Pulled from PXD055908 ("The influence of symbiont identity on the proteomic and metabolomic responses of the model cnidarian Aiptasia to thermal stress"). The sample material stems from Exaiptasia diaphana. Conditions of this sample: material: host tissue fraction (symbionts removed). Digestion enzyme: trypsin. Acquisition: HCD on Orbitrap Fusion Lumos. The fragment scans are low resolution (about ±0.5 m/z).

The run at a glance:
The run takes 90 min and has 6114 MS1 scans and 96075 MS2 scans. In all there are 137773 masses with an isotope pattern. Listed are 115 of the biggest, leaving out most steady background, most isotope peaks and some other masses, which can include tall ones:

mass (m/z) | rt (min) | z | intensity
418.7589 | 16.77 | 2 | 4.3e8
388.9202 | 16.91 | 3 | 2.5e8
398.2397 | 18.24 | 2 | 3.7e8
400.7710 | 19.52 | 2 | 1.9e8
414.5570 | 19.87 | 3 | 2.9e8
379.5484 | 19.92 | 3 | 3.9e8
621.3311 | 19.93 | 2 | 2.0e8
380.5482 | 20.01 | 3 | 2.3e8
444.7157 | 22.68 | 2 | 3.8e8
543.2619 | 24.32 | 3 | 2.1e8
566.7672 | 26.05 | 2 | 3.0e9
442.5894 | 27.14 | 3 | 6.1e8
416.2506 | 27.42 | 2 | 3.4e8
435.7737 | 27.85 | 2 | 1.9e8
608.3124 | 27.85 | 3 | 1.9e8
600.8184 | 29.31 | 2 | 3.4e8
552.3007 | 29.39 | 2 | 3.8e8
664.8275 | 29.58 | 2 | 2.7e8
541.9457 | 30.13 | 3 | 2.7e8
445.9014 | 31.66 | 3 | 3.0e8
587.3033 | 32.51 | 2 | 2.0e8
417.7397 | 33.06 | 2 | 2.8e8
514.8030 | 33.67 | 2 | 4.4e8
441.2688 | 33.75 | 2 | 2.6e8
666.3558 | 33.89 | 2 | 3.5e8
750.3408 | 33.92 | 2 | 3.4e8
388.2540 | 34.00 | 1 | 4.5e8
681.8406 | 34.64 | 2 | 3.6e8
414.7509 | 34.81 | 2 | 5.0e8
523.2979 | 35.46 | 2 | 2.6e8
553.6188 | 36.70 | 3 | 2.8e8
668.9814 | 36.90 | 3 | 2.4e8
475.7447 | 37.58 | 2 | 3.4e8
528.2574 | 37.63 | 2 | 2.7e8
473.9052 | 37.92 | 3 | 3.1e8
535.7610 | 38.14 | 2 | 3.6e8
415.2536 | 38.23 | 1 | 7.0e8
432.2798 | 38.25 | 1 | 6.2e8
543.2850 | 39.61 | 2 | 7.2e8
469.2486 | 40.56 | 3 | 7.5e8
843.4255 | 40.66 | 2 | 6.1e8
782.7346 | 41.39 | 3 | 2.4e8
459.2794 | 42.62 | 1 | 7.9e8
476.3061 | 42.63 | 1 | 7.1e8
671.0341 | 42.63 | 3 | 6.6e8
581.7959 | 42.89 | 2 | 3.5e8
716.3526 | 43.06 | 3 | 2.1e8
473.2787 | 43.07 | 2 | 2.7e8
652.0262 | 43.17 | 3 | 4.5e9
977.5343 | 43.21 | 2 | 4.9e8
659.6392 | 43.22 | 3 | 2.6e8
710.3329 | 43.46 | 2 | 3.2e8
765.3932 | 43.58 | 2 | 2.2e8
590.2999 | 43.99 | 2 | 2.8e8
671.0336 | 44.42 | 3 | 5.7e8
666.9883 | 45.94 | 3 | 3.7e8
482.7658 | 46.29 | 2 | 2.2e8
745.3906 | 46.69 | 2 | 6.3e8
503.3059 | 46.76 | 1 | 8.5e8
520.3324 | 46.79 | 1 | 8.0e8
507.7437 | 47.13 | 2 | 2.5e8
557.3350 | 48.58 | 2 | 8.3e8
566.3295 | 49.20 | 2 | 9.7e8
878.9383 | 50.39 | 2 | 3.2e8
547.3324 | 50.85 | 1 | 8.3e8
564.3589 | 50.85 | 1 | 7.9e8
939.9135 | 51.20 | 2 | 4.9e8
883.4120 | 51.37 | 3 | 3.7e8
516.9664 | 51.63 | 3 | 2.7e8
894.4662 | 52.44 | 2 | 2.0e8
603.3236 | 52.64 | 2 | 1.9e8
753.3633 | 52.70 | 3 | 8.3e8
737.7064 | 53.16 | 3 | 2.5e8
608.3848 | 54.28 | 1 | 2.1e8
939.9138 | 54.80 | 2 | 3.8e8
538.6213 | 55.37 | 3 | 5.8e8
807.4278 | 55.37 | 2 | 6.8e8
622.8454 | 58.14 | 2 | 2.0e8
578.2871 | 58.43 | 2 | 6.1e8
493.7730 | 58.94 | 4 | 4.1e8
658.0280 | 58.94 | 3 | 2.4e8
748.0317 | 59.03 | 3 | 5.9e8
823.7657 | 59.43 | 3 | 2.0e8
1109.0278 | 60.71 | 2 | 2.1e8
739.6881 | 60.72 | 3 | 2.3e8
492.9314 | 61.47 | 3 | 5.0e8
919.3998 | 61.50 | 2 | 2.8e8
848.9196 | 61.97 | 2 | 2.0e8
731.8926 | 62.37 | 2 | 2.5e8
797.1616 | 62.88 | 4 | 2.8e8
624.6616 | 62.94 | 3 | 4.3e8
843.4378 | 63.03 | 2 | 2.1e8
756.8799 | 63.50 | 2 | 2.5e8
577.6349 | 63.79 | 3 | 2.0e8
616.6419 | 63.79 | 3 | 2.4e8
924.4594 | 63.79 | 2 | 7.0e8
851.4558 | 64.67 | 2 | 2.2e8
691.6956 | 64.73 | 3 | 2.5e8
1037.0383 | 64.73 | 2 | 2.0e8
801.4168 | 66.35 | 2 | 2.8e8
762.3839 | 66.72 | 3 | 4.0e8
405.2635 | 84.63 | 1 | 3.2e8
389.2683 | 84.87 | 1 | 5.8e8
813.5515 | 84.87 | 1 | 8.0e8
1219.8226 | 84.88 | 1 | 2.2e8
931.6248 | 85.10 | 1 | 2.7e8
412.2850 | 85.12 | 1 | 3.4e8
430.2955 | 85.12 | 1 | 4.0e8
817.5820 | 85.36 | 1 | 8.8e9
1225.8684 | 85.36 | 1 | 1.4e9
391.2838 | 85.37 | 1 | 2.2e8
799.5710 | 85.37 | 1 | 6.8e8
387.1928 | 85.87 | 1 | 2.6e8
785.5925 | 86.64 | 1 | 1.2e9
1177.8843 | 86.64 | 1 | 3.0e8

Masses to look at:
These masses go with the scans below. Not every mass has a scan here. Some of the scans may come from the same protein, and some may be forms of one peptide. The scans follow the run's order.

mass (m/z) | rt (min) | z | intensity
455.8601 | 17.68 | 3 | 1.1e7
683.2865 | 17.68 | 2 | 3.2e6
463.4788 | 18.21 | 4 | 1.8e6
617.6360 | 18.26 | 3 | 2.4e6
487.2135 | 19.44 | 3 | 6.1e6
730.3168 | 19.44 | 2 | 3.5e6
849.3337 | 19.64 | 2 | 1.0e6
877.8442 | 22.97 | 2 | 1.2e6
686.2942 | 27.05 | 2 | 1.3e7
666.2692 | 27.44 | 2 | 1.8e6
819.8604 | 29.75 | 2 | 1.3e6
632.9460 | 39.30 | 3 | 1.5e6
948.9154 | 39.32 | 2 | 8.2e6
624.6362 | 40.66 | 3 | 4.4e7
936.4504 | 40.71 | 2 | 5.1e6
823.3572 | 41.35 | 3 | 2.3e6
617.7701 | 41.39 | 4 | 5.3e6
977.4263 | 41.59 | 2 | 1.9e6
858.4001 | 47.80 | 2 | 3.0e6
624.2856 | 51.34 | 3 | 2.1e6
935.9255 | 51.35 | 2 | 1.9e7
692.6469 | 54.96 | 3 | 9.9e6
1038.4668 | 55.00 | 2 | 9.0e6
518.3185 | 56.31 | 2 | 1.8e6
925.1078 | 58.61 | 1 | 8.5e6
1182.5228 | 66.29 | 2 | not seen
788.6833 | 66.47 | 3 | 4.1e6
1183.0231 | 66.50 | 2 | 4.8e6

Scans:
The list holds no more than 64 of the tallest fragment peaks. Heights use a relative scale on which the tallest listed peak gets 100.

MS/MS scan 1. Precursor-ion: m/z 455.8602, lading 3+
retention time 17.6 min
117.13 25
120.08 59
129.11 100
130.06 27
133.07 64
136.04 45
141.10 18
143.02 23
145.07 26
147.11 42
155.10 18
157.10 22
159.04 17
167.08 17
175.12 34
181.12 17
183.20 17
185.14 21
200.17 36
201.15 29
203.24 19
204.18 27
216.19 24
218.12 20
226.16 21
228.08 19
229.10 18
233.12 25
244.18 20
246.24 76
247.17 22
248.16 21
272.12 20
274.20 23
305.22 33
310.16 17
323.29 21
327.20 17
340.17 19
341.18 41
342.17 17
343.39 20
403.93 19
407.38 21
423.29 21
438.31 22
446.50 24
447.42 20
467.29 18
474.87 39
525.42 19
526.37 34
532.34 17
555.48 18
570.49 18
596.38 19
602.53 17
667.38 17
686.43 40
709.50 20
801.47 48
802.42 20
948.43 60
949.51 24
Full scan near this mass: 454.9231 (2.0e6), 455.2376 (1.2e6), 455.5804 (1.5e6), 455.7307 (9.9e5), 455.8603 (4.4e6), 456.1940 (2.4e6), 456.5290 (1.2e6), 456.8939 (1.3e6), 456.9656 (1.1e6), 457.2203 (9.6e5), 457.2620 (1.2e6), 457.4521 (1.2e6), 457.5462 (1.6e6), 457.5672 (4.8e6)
Peptide: SGC(cam)IFDC(cam)GQHGK (confidence 99%)
Explained peaks: 117.13 a2; 120.08 imm(F); 129.11 y1-H2O; 145.07 b2; 147.11 y1; 204.18 y2; 305.22 b3; 323.29 y3-H2O; 341.18 y3; 474.87 y8++; 526.37 y5; 686.43 y6; 801.47 y7; 802.42 y7 M+1; 948.43 y8; 949.51 y8 M+1

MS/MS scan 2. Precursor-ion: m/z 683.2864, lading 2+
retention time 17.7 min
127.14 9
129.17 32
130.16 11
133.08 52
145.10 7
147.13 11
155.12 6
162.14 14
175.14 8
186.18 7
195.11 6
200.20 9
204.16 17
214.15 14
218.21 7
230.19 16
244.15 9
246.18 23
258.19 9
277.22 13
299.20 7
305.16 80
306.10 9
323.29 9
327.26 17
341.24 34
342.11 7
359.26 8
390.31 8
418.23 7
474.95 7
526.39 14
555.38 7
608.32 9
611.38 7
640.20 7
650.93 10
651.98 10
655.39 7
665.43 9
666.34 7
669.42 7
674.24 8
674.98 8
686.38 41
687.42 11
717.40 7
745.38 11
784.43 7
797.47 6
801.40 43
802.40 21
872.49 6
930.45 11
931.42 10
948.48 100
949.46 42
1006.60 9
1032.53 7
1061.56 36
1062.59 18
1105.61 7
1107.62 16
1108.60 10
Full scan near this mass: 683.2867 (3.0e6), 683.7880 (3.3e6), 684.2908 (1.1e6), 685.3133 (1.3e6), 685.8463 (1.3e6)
The same neutral mass as scan 1, in a different charge state and at about the same time. The peaks in common include scan 1's y1, y2, y3, y5, y6, y7, y8 and y8++.
Peptide: SGC(cam)IFDC(cam)GQHGK (confidence 99%)
Explained peaks: 127.14 b2-H2O; 129.17 y1-H2O; 145.10 b2; 147.13 y1; 186.18 y2-H2O; 204.16 y2; 277.22 a3; 305.16 b3; 323.29 y3-H2O; 341.24 y3; 390.31 a4; 418.23 b4; 474.95 y8++; 526.39 y5; 611.38 y10++; 669.42 y6-NH3; 686.38 y6; 687.42 y6 M+1; 784.43 y7-NH3; 801.40 y7; 802.40 y7 M+1; 930.45 y8-H2O; 948.48 y8; 949.46 y8 M+1; 1061.56 y9; 1062.59 y9 M+1

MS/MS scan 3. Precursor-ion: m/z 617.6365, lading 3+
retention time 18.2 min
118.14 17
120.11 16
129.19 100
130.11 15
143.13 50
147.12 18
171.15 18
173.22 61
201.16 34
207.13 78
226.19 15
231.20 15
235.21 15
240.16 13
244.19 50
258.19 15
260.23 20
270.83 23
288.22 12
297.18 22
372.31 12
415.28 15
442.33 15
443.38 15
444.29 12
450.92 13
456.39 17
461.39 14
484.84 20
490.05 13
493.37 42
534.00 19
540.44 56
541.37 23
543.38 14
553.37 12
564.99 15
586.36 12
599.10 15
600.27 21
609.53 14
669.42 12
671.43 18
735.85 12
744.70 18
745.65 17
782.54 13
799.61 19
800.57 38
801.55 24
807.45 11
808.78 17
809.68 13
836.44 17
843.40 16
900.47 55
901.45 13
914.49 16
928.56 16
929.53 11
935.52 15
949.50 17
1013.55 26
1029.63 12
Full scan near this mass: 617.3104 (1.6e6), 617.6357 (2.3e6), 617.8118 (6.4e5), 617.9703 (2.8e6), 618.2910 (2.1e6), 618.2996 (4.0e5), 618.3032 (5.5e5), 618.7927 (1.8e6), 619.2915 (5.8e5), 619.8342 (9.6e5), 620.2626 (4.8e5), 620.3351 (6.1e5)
Peptide: SFQEDSKC(cam)SLEPAKPK (confidence 99%)
Explained peaks: 120.11 imm(F); 129.19 y1-H2O; 147.12 y1; 207.13 a2; 226.19 y2-H2O; 235.21 b2; 244.19 y2; 270.83 y5++; 372.31 y3; 540.44 y5; 541.37 y5 M+1; 669.42 y6; 782.54 y7; 808.78 y14++; 1029.63 y9

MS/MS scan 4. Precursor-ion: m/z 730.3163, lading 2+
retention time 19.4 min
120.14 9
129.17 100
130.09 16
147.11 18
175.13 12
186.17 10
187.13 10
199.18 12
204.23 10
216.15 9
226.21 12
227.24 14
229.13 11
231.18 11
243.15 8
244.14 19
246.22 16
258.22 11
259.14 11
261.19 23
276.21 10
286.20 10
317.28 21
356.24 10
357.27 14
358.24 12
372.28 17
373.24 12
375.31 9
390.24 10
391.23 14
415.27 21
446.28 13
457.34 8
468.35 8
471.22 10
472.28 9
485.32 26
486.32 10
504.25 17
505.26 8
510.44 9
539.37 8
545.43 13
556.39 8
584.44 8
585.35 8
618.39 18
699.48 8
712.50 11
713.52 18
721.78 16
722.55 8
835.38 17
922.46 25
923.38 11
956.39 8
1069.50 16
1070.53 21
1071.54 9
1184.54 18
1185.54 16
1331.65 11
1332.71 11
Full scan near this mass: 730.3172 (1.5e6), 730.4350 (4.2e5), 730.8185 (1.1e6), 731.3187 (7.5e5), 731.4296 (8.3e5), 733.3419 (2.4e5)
Peptide: KFDFSGC(cam)GGNENK (confidence 99%)
Explained peaks: 120.14 imm(F); 129.17 y1-H2O; 147.11 y1; 243.15 y2-H2O; 244.14 y2-NH3; 258.22 b2-H2O; 261.19 y2; 276.21 b2; 372.28 y3-H2O; 390.24 y3; 391.23 b3; 504.25 y4; 618.39 y6; 835.38 y8; 922.46 y9; 923.38 y9 M+1; 956.39 b9; 1069.50 y10; 1070.53 b10; 1071.54 b10 M+1; 1184.54 y11; 1185.54 y11 M+1; 1331.65 y12; 1332.71 y12 M+1

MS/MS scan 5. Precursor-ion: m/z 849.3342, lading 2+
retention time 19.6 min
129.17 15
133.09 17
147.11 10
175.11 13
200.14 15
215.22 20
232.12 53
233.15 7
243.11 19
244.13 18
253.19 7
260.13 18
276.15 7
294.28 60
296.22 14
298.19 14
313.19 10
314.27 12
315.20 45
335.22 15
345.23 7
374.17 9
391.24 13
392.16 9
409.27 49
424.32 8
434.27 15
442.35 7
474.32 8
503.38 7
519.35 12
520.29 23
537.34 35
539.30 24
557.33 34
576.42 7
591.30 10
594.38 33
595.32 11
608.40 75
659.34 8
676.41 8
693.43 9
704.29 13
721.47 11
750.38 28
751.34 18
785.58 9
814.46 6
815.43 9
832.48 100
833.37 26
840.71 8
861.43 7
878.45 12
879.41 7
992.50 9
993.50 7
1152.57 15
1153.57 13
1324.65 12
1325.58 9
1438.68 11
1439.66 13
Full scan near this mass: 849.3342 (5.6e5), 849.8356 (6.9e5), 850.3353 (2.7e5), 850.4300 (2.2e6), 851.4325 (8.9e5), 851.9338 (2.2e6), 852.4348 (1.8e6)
Peptide: C(cam)VNGDC(cam)NQGVC(cam)VC(cam)R (confidence 99%)
Explained peaks: 133.09 a1; 175.11 y1; 232.12 a2; 243.11 b2-NH3; 260.13 b2; 335.22 y2; 374.17 b3; 434.27 y3; 576.42 y4-H2O; 594.38 y4; 595.32 y4 M+1; 676.41 y5-NH3; 693.43 y5; 750.38 y6; 751.34 y6 M+1; 840.71 parent-H2O++; 861.43 y7-NH3; 878.45 y7; 879.41 y7 M+1; 992.50 y8; 1152.57 y9; 1153.57 y9 M+1; 1324.65 y11; 1325.58 y11 M+1; 1438.68 y12

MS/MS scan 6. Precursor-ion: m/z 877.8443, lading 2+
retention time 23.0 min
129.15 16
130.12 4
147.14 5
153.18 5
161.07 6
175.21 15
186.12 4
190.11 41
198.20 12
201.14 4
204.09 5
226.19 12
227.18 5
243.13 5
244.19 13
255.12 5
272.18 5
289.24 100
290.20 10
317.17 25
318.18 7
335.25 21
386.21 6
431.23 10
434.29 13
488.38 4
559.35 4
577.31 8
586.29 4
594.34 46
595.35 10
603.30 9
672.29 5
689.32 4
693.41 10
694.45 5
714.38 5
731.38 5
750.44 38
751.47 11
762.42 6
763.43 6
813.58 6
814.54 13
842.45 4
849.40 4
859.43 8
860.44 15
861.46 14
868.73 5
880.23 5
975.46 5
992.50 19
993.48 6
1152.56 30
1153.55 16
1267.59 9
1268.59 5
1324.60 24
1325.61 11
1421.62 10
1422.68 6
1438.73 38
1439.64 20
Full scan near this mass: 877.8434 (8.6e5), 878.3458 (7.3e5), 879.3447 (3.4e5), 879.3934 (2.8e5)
Relative to scan 5, this peptide measures about 57.02 Da heavier. Shared peaks include scan 5's y3, y4, y5, y6, y8, y9, y11 and y12. Moved by the same mass: scan 5's b2 to 317.17, b3 to 431.23.
Peptide: (cam)-C(cam)VNGDC(cam)NQGVC(cam)VC(cam)R (confidence 65%)
Explained peaks: 175.21 y1; 190.11 a1; 289.24 a2; 317.17 b2; 335.25 y2; 431.23 b3; 434.29 y3; 488.38 b4; 577.31 y4-NH3; 586.29 b5-NH3; 594.34 y4; 595.35 y4 M+1; 603.30 b5; 693.41 y5; 694.45 y5 M+1; 750.44 y6; 751.47 y6 M+1; 763.43 b6; 849.40 a7; 859.43 b7-H2O; 860.44 b7-NH3 or y7-H2O; 975.46 y8-NH3; 992.50 y8; 993.48 y8 M+1; 1152.56 y9; 1153.55 y9 M+1; 1267.59 y10; 1268.59 y10 M+1; 1324.60 y11; 1325.61 y11 M+1; 1421.62 y12-NH3; 1422.68 y12-NH3 M+1; 1438.73 y12; 1439.64 y12 M+1

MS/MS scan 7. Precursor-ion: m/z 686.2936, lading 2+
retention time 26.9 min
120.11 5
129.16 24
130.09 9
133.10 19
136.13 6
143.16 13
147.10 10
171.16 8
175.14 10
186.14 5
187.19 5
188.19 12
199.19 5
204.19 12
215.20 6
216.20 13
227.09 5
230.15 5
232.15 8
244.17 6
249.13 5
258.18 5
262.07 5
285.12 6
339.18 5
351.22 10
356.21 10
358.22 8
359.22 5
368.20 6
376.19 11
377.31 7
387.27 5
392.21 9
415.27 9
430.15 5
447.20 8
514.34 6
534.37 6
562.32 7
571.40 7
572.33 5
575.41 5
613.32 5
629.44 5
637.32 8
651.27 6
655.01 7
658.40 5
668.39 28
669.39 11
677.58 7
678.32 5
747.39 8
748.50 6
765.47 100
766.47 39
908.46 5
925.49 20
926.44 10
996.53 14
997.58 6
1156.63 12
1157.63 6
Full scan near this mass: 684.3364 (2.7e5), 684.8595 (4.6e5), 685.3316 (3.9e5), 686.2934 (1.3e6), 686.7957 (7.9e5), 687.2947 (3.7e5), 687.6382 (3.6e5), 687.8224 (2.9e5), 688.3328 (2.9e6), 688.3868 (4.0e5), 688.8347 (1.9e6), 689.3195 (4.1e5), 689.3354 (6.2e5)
Peptide: NTC(cam)AC(cam)PPGYFGK (confidence 99%)
Explained peaks: 120.11 imm(F); 129.16 y1-H2O; 136.13 imm(Y); 147.10 y1; 186.14 y2-H2O; 187.19 y2-NH3; 188.19 a2; 199.19 b2-NH3; 204.19 y2; 216.20 b2; 351.22 y3; 358.22 b3-H2O; 376.19 b3; 430.15 b4-NH3; 447.20 b4; 514.34 y4; 571.40 y5; 629.44 y11++; 651.27 y6-NH3; 668.39 y6; 669.39 y6 M+1; 747.39 y7-H2O; 765.47 y7; 766.47 y7 M+1; 908.46 y8-NH3; 925.49 y8; 926.44 y8 M+1; 996.53 y9; 997.58 y9 M+1; 1156.63 y10; 1157.63 y10 M+1

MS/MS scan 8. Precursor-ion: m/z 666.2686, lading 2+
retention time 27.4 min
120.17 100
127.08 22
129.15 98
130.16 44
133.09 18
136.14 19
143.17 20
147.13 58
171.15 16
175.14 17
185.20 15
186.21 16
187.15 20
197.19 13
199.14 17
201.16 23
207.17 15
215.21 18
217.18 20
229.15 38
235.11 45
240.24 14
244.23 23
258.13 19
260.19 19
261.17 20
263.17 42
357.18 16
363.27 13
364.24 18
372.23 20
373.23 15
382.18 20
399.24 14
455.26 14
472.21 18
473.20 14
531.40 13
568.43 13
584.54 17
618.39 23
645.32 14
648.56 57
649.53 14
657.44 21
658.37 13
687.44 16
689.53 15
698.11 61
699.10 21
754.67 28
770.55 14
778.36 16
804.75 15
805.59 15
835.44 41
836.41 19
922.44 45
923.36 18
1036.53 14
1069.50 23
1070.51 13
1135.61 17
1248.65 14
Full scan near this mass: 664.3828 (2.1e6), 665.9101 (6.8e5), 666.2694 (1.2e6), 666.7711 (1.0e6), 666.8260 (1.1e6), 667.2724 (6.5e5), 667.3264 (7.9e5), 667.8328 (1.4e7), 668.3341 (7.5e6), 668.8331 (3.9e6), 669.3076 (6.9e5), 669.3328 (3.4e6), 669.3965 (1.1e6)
Compared with scan 4, this peptide measures about 128.10 Da lighter. Recurring here: that scan's y1, y2, y6, y8, y9 and y10. Moved by the same mass: that scan's b3 to 263.17 (b2 here).
Peptide: FDFSGC(cam)GGNENK (confidence 99%)
Explained peaks: 129.15 y1-H2O; 147.13 y1; 235.11 a2; 244.23 y2-NH3; 261.17 y2; 263.17 b2; 372.23 y3-H2O; 382.18 a3; 618.39 y6; 657.44 parent-H2O++; 778.36 y7; 835.44 y8; 836.41 y8 M+1; 922.44 y9; 923.36 y9 M+1; 1069.50 y10; 1070.51 y10 M+1

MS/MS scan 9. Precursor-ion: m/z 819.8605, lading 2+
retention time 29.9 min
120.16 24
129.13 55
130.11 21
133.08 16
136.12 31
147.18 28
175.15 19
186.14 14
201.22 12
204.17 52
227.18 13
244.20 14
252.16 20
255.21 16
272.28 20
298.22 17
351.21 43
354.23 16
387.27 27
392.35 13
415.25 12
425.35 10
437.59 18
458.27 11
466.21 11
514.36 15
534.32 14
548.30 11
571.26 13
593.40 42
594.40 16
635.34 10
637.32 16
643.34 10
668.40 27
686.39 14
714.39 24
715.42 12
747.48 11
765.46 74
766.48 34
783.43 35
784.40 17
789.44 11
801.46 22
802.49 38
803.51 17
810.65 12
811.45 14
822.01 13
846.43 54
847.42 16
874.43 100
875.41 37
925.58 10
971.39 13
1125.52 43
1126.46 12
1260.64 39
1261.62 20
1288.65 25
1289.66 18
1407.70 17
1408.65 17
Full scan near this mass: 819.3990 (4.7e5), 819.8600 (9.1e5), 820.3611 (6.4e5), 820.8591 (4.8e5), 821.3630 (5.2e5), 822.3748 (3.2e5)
Relative to scan 7, this peptide measures about 267.13 Da heavier. Shared peaks include scan 7's y1, y2, y3, y4, y5, y6, y7 and y8. Shifted by that mass: that scan's b3 to 643.34 (b5 here), b4 to 714.39 (b6 here).
Peptide: (pyro)-QRNTC(cam)AC(cam)PPGYFGK (confidence 99%)
Explained peaks: 120.16 imm(F); 129.13 y1-H2O; 136.12 imm(Y); 147.18 y1; 186.14 y2-H2O; 204.17 y2; 351.21 y3; 354.23 a3; 466.21 b4-NH3; 514.36 y4; 571.26 y5; 643.34 b5; 668.40 y6; 686.39 a6 or y12++; 714.39 b6; 715.42 b6 M+1; 765.46 y7; 766.48 y7 M+1; 874.43 b7; 875.41 b7 M+1; 925.58 y8; 971.39 b8; 1125.52 b10; 1126.46 b10 M+1; 1288.65 b11; 1289.66 b11 M+1; 1407.70 a12

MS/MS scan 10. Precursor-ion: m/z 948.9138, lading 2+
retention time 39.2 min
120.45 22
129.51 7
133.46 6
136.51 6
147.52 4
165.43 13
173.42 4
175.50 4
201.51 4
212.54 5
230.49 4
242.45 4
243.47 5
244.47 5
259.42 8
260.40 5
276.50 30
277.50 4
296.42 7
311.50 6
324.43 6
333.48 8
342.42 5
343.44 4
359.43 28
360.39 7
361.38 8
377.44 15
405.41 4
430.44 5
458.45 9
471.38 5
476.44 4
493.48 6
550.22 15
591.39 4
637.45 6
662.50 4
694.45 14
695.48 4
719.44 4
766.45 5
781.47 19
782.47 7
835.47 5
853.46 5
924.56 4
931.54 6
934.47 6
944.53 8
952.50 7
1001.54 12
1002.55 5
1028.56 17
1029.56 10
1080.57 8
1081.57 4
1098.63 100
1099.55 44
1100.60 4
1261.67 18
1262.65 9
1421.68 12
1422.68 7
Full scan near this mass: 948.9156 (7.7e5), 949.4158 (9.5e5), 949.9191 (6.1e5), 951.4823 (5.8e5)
Peptide: FQTVC(cam)YPGYSGSGC(cam)SVK (confidence 99%)
Explained peaks: 333.48 y3; 359.43 b3-H2O; 377.44 b3; 458.45 b4-H2O; 476.44 b4; 493.48 y4; 550.22 y5 or y11++; 637.45 y6; 694.45 y7; 695.48 y7 M+1; 781.47 y8 or b6-H2O; 944.53 y9; 1001.54 y10; 1002.55 y10 M+1; 1080.57 y11-H2O; 1098.63 y11; 1099.55 y11 M+1; 1261.67 y12; 1262.65 y12 M+1; 1421.68 y13; 1422.68 y13 M+1

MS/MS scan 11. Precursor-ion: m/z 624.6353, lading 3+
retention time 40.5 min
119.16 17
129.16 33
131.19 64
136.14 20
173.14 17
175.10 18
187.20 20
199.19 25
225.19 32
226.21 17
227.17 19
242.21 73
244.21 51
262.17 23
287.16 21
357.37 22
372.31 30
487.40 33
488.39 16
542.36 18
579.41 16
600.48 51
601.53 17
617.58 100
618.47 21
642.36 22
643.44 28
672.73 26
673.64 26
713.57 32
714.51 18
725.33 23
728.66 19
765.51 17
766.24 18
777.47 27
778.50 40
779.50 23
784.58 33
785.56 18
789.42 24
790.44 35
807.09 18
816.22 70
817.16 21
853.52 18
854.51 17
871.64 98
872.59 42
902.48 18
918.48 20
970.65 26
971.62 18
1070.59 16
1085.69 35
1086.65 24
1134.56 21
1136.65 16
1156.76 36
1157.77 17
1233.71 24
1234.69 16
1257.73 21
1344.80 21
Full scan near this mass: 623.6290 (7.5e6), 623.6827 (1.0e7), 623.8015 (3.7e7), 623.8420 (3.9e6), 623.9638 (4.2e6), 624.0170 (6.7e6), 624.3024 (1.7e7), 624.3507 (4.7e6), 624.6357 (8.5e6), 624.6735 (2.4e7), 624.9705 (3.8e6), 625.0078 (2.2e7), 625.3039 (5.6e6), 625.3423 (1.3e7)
Peptide: TC(cam)YTLPGEDYNAALKR (confidence 90%)
Explained peaks: 136.14 imm(Y); 175.10 y1; 244.21 y4++ or b2-H2O; 262.17 b2; 487.40 y4; 617.58 y11++; 672.73 y6; 1136.65 y10; 1233.71 y11; 1234.69 y11 M+1

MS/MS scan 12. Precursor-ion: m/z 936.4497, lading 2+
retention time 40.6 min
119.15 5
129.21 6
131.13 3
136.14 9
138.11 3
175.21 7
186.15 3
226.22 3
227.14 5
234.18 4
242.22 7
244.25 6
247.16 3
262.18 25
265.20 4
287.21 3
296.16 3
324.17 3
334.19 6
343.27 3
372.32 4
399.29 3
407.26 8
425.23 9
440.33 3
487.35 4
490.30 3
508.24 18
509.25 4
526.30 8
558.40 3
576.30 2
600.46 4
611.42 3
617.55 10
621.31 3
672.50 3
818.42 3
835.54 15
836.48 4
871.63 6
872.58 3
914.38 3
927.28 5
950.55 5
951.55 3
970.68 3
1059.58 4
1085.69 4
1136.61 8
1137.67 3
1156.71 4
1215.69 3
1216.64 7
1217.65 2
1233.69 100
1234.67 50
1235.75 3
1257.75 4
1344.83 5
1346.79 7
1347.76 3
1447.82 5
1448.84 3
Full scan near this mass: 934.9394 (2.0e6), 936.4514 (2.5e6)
The same neutral mass as scan 11, in a different charge state and at about the same time. Shared peaks include scan 11's b2, y1, y4, y6, y10, y11 and y11++.
Peptide: TC(cam)YTLPGEDYNAALKR (confidence 99%)
Explained peaks: 136.14 imm(Y); 175.21 y1; 234.18 a2; 244.25 b2-H2O; 262.18 b2; 399.29 y3-NH3; 407.26 b3-H2O; 425.23 b3; 487.35 y4; 508.24 b4-H2O; 526.30 b4; 558.40 y5; 611.42 a5; 617.55 y11++; 621.31 b5-H2O; 672.50 y6; 818.42 y7-NH3; 835.54 y7; 836.48 y7 M+1; 950.55 y8; 951.55 y8 M+1; 1136.61 y10; 1137.67 y10 M+1; 1215.69 y11-H2O; 1216.64 y11-NH3; 1217.65 y11-NH3 M+1; 1233.69 y11; 1234.67 y11 M+1; 1346.79 y12; 1347.76 y12 M+1; 1447.82 y13; 1448.84 y13 M+1

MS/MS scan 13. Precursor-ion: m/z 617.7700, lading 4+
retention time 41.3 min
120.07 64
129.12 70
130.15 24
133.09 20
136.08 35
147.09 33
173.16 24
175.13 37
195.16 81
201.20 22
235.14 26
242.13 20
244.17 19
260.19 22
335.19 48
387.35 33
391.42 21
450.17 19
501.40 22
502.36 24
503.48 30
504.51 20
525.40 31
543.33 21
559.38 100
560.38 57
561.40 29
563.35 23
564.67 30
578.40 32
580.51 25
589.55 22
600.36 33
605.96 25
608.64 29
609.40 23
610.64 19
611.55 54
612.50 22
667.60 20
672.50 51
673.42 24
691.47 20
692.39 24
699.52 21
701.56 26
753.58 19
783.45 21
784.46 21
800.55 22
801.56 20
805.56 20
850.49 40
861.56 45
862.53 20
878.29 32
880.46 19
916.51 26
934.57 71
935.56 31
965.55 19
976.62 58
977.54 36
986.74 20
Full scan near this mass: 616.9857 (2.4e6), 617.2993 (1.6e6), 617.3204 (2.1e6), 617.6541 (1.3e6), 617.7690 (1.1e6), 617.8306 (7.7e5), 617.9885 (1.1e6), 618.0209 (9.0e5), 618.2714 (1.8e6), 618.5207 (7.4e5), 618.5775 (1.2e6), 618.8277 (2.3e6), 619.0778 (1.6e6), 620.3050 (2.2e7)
Peptide: KFDFSGC(cam)GGNENKFSTELDC(cam)R (confidence 99%)
Explained peaks: 120.07 imm(F); 175.13 y1; 335.19 y2; 450.17 y3; 559.38 b15+++; 563.35 y4; 578.40 y9++; 600.36 b11++; 692.39 y5; 880.46 y7

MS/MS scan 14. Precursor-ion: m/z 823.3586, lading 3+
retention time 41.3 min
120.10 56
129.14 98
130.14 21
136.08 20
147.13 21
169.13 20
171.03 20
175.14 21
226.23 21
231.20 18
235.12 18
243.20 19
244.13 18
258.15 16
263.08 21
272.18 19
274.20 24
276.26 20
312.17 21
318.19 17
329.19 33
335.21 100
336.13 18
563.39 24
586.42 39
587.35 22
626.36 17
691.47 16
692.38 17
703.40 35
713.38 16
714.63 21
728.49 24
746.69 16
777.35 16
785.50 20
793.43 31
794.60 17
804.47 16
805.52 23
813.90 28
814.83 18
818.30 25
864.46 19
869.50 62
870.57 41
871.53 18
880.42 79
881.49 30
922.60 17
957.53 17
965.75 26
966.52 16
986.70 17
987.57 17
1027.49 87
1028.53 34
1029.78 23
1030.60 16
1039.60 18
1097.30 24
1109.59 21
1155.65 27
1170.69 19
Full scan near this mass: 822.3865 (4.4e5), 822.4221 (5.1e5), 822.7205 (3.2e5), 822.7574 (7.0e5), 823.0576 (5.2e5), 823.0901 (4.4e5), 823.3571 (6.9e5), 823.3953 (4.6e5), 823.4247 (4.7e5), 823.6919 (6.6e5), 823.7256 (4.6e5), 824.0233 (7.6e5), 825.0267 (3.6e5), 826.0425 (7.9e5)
The same neutral mass as scan 13, in a different charge state and at about the same time. Recurring here: scan 13's y1, y2, y4, y5 and y7.
Peptide: KFDFSGC(cam)GGNENKFSTELDC(cam)R (confidence 99%)
Explained peaks: 120.10 imm(F); 175.14 y1; 258.15 b2-H2O; 276.26 b2; 318.19 y2-NH3; 335.21 y2; 563.39 y4; 626.36 y10-H2O++; 692.38 y5; 785.50 y13++; 793.43 y6; 794.60 y6 M+1; 813.90 y14++; 880.42 y7; 881.49 y7 M+1; 922.60 y16++; 1027.49 y8; 1028.53 y8 M+1; 1039.60 y18++; 1097.30 y19++; 1155.65 y9; 1170.69 y20++

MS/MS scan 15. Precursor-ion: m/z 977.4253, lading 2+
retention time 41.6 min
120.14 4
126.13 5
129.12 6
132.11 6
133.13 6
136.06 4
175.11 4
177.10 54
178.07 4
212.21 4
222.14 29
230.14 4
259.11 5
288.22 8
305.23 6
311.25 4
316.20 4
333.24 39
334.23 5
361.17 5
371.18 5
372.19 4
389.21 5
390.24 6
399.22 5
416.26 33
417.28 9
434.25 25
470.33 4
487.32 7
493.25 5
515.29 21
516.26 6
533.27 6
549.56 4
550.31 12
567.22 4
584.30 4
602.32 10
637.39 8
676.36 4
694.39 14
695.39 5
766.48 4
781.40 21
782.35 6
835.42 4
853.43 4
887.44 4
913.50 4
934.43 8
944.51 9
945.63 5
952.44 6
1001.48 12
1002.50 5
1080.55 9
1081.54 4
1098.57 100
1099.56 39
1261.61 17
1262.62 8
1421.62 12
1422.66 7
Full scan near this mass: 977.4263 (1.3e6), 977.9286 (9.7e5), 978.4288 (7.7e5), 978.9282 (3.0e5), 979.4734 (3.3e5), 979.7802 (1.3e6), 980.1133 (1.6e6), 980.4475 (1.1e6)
Compared with scan 10, this peptide measures about 57.02 Da heavier. The peaks in common include scan 10's y4, y6, y7, y9, y10, y11, y12 and y13. Moved by the same mass: that scan's b3 to 434.25.
Peptide: (cam)-FQTVC(cam)YPGYSGSGC(cam)SVK (confidence 55%)
Explained peaks: 120.14 imm(F); 129.12 y1-H2O; 136.06 imm(Y); 177.10 a1; 305.23 a2; 333.24 y3 or b2; 416.26 b3-H2O; 434.25 b3; 493.25 y4; 515.29 b4-H2O; 550.31 y5; 637.39 y6; 694.39 y7; 695.39 y7 M+1; 781.40 y8; 782.35 y8 M+1; 944.51 y9; 945.63 y9 M+1; 1001.48 y10; 1002.50 y10 M+1; 1080.55 y11-H2O; 1098.57 y11; 1099.56 y11 M+1; 1261.61 y12; 1262.62 y12 M+1; 1421.62 y13; 1422.66 y13 M+1

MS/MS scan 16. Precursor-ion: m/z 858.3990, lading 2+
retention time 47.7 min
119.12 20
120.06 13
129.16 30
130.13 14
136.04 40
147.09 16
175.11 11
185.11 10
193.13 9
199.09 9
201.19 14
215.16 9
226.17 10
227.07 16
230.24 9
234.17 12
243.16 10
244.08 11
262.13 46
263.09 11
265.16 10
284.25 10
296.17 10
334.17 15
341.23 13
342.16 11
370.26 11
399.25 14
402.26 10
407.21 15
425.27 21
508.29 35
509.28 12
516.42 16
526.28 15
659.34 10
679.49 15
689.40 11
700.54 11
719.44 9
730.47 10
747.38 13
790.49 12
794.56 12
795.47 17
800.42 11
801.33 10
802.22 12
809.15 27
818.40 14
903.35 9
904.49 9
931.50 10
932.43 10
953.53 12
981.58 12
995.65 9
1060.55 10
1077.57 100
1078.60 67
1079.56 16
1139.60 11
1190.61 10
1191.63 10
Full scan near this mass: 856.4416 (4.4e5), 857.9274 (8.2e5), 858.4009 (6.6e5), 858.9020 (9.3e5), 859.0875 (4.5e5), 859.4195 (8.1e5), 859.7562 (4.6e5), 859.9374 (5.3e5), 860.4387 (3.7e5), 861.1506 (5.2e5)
Against scan 11, the neutral mass is about 156.10 Da lighter. Shared peaks include that scan's b2. Moved by the same mass: scan 11's y6 to 516.42 (y5 here), y11 to 1077.57 (y10 here).
Peptide: TC(cam)YTLPGEDYNAALK (confidence 99%)
Explained peaks: 129.16 y1-H2O; 136.04 imm(Y); 147.09 y1; 234.17 a2; 244.08 b2-H2O; 262.13 b2; 402.26 y4; 407.21 b3-H2O; 425.27 b3; 508.29 b4-H2O; 509.28 b4-H2O M+1; 516.42 y5; 526.28 b4; 679.49 y6; 794.56 y7; 904.49 b8-H2O; 1060.55 y10-NH3; 1077.57 y10; 1078.60 y10 M+1; 1190.61 y11

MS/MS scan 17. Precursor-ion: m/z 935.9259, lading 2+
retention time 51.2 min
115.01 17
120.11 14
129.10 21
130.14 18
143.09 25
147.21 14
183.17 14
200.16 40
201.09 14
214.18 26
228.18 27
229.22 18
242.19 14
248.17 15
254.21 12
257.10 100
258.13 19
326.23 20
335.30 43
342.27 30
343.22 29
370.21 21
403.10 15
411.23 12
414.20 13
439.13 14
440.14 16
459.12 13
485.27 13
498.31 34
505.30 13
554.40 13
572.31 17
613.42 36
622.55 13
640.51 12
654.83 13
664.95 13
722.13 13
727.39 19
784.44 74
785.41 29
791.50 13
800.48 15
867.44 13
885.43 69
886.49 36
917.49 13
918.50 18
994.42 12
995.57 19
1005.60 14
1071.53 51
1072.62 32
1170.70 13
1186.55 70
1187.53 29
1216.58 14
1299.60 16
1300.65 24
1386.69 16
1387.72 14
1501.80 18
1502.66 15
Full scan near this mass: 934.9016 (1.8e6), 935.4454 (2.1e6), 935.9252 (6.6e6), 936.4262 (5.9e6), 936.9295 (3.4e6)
Peptide: AANIDSLDWTGNDYSTK (confidence 99%)
Explained peaks: 115.01 a2; 129.10 y1-H2O; 143.09 b2; 147.21 y1; 248.17 y2; 257.10 b3; 335.30 y3; 342.27 a4; 370.21 b4; 485.27 b5; 498.31 y4; 554.40 b6-H2O; 572.31 b6; 613.42 y5; 727.39 y6; 784.44 y7; 785.41 y7 M+1; 800.48 b8; 867.44 y8-H2O; 885.43 y8; 886.49 y8 M+1; 1071.53 y9; 1072.62 y9 M+1; 1186.55 y10; 1187.53 y10 M+1; 1299.60 y11; 1386.69 y12; 1387.72 y12 M+1; 1501.80 y13; 1502.66 y13 M+1

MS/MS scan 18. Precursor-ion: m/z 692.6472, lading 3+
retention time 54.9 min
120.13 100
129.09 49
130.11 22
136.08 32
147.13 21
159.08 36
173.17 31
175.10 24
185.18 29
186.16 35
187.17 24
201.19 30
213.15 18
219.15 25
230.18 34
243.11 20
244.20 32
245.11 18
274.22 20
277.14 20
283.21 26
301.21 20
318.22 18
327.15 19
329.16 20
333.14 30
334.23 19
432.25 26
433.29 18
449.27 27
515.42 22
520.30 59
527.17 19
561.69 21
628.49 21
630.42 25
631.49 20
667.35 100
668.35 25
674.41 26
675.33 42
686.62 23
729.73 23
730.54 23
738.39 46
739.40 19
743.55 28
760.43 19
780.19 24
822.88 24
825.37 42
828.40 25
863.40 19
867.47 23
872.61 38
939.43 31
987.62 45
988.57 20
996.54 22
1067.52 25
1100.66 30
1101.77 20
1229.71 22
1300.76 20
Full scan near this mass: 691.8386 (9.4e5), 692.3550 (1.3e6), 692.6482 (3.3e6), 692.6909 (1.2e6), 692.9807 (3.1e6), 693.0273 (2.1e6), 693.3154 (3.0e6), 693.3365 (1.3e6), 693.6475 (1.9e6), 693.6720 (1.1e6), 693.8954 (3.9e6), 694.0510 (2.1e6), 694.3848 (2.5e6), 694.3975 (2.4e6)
Peptide: ATQLC(cam)SVFETNSAFANC(cam)R (confidence 99%)
Explained peaks: 120.13 imm(F); 173.17 b2; 175.10 y1; 283.21 b3-H2O; 301.21 b3; 318.22 y2-NH3; 432.25 y3-NH3; 449.27 y3; 520.30 y4; 667.35 y5; 668.35 y5 M+1; 738.39 y6; 739.40 y6 M+1; 760.43 b7; 822.88 y14-H2O++; 825.37 y7; 939.43 y8

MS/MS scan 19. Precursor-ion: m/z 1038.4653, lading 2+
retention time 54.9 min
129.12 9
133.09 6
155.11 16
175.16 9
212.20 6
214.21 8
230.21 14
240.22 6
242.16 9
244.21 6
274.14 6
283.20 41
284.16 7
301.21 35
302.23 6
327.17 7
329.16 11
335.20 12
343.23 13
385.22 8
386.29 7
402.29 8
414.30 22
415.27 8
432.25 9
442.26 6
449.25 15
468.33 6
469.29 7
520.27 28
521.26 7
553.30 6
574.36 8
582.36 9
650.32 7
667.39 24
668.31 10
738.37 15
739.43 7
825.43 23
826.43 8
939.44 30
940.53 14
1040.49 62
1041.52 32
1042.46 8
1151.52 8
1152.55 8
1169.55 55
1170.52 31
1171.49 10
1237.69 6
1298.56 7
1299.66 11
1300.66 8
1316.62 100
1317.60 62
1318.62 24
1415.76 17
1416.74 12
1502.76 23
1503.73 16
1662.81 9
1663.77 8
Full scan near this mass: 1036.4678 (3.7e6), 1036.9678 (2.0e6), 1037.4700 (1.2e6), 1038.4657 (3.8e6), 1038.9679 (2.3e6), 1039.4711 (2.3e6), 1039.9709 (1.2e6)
The same neutral mass as scan 18, at another charge and at about the same time. Shared peaks include scan 18's b3, y1, y3, y4, y5, y6, y7 and y8.
Peptide: ATQLC(cam)SVFETNSAFANC(cam)R (confidence 99%)
Explained peaks: 155.11 b2-H2O; 175.16 y1; 283.20 b3-H2O; 301.21 b3; 335.20 y2; 414.30 b4; 415.27 b4 M+1; 432.25 y3-NH3; 449.25 y3; 520.27 y4; 521.26 y4 M+1; 574.36 b5; 650.32 y5-NH3; 667.39 y5; 668.31 y5 M+1; 738.37 y6; 739.43 y6 M+1; 825.43 y7; 826.43 y7 M+1; 939.44 y8; 940.53 y8 M+1; 1040.49 y9; 1041.52 y9 M+1; 1151.52 y10-H2O; 1152.55 y10-NH3; 1169.55 y10; 1170.52 y10 M+1; 1298.56 y11-H2O; 1299.66 y11-NH3; 1300.66 y11-NH3 M+1; 1316.62 y11; 1317.60 y11 M+1; 1415.76 y12; 1416.74 y12 M+1; 1502.76 y13; 1503.73 y13 M+1; 1662.81 y14; 1663.77 y14 M+1

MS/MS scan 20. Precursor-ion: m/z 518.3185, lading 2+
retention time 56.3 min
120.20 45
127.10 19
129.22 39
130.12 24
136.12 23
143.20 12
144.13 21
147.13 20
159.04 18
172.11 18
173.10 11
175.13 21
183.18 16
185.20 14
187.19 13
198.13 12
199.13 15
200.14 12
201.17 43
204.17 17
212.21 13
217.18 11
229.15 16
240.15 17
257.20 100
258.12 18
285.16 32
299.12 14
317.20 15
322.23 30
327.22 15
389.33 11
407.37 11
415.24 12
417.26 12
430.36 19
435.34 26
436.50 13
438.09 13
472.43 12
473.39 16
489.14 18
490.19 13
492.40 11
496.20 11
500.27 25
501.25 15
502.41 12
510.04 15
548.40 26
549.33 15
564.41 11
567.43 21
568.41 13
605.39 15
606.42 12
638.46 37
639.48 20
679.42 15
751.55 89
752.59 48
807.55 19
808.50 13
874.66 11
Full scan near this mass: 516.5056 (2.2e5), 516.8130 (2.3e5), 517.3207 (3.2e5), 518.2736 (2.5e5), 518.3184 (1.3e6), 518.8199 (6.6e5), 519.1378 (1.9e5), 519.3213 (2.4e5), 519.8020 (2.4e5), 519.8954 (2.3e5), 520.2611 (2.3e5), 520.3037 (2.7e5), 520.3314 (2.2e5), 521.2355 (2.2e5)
Peptide: (cam)-NILAHLLGK (confidence 90%)
Explained peaks: 129.22 y1-H2O; 144.13 a1; 147.13 y1; 172.11 b1; 187.19 y2-NH3; 204.17 y2; 257.20 a2; 285.16 b2; 317.20 y3; 430.36 y4; 567.43 y5; 638.46 y6; 639.48 y6 M+1; 751.55 y7; 752.59 y7 M+1

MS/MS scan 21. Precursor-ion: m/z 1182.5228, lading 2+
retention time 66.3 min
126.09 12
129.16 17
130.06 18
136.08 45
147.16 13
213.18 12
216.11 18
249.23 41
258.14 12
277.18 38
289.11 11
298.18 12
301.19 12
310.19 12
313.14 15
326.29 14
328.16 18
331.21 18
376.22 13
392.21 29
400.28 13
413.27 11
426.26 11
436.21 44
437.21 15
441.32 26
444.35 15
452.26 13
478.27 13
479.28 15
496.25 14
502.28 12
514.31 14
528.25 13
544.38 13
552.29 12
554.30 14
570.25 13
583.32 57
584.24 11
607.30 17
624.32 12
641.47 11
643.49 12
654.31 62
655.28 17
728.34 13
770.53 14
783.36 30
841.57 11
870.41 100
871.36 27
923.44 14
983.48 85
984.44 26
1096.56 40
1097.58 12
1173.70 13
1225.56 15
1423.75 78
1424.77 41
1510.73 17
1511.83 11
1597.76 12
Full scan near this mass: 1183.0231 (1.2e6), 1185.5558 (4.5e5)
Peptide: YLDSQC(cam)SSPTEILSEAFC(cam)EK (confidence 99%)
Explained peaks: 129.16 y1-H2O; 147.16 y1; 249.23 a2; 258.14 y2-H2O; 277.18 b2; 392.21 b3; 436.21 y3; 437.21 y3 M+1; 479.28 b4; 583.32 y4; 584.24 y4 M+1; 607.30 b5; 654.31 y5; 655.28 y5 M+1; 783.36 y6; 870.41 y7; 871.36 y7 M+1; 923.44 b8-H2O; 983.48 y8; 984.44 y8 M+1; 1096.56 y9; 1097.58 y9 M+1; 1173.70 parent-H2O++; 1225.56 y10; 1423.75 y12; 1424.77 y12 M+1; 1510.73 y13; 1511.83 y13 M+1; 1597.76 y14

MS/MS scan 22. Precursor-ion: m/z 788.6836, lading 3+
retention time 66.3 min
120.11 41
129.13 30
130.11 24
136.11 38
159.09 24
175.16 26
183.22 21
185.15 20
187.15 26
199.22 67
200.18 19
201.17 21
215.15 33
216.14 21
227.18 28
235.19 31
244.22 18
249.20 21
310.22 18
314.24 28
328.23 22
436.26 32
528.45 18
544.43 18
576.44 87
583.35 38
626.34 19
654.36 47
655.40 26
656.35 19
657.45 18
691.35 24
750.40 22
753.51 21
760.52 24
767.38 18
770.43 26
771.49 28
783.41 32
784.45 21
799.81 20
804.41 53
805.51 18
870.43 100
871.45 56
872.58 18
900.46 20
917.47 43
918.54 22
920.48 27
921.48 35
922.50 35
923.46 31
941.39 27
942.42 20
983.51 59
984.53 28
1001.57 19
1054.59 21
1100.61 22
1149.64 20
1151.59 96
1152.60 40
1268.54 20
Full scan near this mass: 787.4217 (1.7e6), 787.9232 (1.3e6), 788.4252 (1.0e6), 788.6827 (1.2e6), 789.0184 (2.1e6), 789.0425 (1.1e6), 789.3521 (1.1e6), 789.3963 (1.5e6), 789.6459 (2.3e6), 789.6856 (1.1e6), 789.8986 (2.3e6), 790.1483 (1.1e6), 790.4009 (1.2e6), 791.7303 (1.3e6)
Same neutral mass as scan 21, at another charge and at about the same time. The peaks in common include scan 21's y3, y4, y5, y6, y7 and y8.
Peptide: YLDSQC(cam)SSPTEILSEAFC(cam)EK (confidence 99%)
Explained peaks: 120.11 imm(F); 129.13 y1-H2O; 136.11 imm(Y); 249.20 a2; 436.26 y3; 583.35 y4; 654.36 y5; 655.40 y5 M+1; 691.35 b12++; 750.40 b6-NH3; 767.38 b6; 783.41 y6; 784.45 y6 M+1; 799.81 y14++; 870.43 y7; 871.45 y7 M+1; 941.39 b8; 942.42 b8 M+1; 983.51 y8; 984.53 y8 M+1; 1100.61 b19-H2O++; 1268.54 b11

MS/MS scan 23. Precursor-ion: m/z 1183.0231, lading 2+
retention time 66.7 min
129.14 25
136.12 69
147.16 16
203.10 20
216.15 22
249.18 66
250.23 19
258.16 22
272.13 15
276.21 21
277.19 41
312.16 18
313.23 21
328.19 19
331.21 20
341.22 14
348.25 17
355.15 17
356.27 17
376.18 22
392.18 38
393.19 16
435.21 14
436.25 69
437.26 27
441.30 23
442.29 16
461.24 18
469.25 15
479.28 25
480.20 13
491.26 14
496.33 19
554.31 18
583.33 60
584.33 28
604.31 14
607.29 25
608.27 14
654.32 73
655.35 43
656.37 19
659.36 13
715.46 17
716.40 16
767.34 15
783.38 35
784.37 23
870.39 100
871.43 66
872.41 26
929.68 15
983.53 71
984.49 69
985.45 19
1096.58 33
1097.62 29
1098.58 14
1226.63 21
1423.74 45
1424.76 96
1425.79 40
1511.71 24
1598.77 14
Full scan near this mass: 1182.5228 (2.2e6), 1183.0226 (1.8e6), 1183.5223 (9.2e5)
Peptide: YLDSQC(cam)SSPTEILSEAFC(cam)EK with an M+1 precursor (confidence 99%)
Explained peaks: 129.14 y1-H2O; 147.16 y1; 249.18 a2; 258.16 y2-H2O; 276.21 y2; 277.19 b2; 392.18 b3; 436.25 y3; 437.26 y3 M+1; 461.24 b4-H2O; 479.28 b4; 583.33 y4; 584.33 y4 M+1; 604.31 y10-H2O++; 607.29 b5; 654.32 y5; 767.34 b6; 783.38 y6; 784.37 y6 M+1; 870.39 y7; 871.43 y7 M+1; 983.53 y8; 1096.58 y9; 1097.62 y9 M+1; 1423.74 y12

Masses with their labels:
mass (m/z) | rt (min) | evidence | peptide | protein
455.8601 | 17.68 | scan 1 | SGC(cam)IFDC(cam)GQHGK | Uncharacterized protein (A0A913YQI2)
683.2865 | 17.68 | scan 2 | SGC(cam)IFDC(cam)GQHGK | Uncharacterized protein (A0A913YQI2)
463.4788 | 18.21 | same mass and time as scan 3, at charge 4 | SFQEDSKC(cam)SLEPAKPK | Uncharacterized protein (A0A913YQI2)
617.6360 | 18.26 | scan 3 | SFQEDSKC(cam)SLEPAKPK | Uncharacterized protein (A0A913YQI2)
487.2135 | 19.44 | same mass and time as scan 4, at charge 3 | KFDFSGC(cam)GGNENK | Uncharacterized protein (A0A913YQI2)
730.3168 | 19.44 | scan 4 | KFDFSGC(cam)GGNENK | Uncharacterized protein (A0A913YQI2)
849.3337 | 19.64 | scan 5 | C(cam)VNGDC(cam)NQGVC(cam)VC(cam)R | Uncharacterized protein (A0A913YQI2)
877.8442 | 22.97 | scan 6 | (cam)-C(cam)VNGDC(cam)NQGVC(cam)VC(cam)R (uncertain) | Uncharacterized protein (A0A913YQI2), if the peptide is right
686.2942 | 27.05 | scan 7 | NTC(cam)AC(cam)PPGYFGK | Uncharacterized protein (A0A913YQI2)
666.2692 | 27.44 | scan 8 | FDFSGC(cam)GGNENK | Uncharacterized protein (A0A913YQI2)
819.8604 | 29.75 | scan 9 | (pyro)-QRNTC(cam)AC(cam)PPGYFGK | Uncharacterized protein (A0A913YQI2)
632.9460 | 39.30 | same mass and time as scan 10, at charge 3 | FQTVC(cam)YPGYSGSGC(cam)SVK | Uncharacterized protein (A0A913YQI2)
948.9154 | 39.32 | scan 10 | FQTVC(cam)YPGYSGSGC(cam)SVK | Uncharacterized protein (A0A913YQI2)
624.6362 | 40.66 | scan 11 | TC(cam)YTLPGEDYNAALKR | Uncharacterized protein (A0A913YQI2)
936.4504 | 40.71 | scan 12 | TC(cam)YTLPGEDYNAALKR | Uncharacterized protein (A0A913YQI2)
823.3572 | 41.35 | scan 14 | KFDFSGC(cam)GGNENKFSTELDC(cam)R | Uncharacterized protein (A0A913YQI2)
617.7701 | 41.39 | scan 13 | KFDFSGC(cam)GGNENKFSTELDC(cam)R | Uncharacterized protein (A0A913YQI2)
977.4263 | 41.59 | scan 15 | (cam)-FQTVC(cam)YPGYSGSGC(cam)SVK (uncertain) | Uncharacterized protein (A0A913YQI2), if the peptide is right
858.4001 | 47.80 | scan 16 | TC(cam)YTLPGEDYNAALK | Uncharacterized protein (A0A913YQI2)
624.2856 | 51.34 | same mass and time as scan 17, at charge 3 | AANIDSLDWTGNDYSTK | Uncharacterized protein (A0A913YQI2)
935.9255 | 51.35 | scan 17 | AANIDSLDWTGNDYSTK | Uncharacterized protein (A0A913YQI2)
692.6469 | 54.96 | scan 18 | ATQLC(cam)SVFETNSAFANC(cam)R | Uncharacterized protein (A0A913YQI2)
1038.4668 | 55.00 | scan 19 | ATQLC(cam)SVFETNSAFANC(cam)R | Uncharacterized protein (A0A913YQI2)
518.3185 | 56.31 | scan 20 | (cam)-NILAHLLGK | Uncharacterized protein (A0A913YQI2)
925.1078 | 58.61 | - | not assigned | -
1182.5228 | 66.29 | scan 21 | YLDSQC(cam)SSPTEILSEAFC(cam)EK | Uncharacterized protein (A0A913YQI2)
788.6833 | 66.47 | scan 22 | YLDSQC(cam)SSPTEILSEAFC(cam)EK | Uncharacterized protein (A0A913YQI2)
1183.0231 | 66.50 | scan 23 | YLDSQC(cam)SSPTEILSEAFC(cam)EK with an M+1 precursor | Uncharacterized protein (A0A913YQI2)

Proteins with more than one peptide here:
- Scans 1, 2, 3, 4, 5, 7, 8, 9, 10, 11, 12, 13, 14, 16, 17, 18, 19, 20, 21, 22 and 23: 15 peptides of Uncharacterized protein (A0A913YQI2). These scans cover residues 213-224, 250-263, 290-303, 361-377, 391-416, 424-443, 486-506 and 706-755 of its 2245 residues. Scans 6 and 15 may belong here too.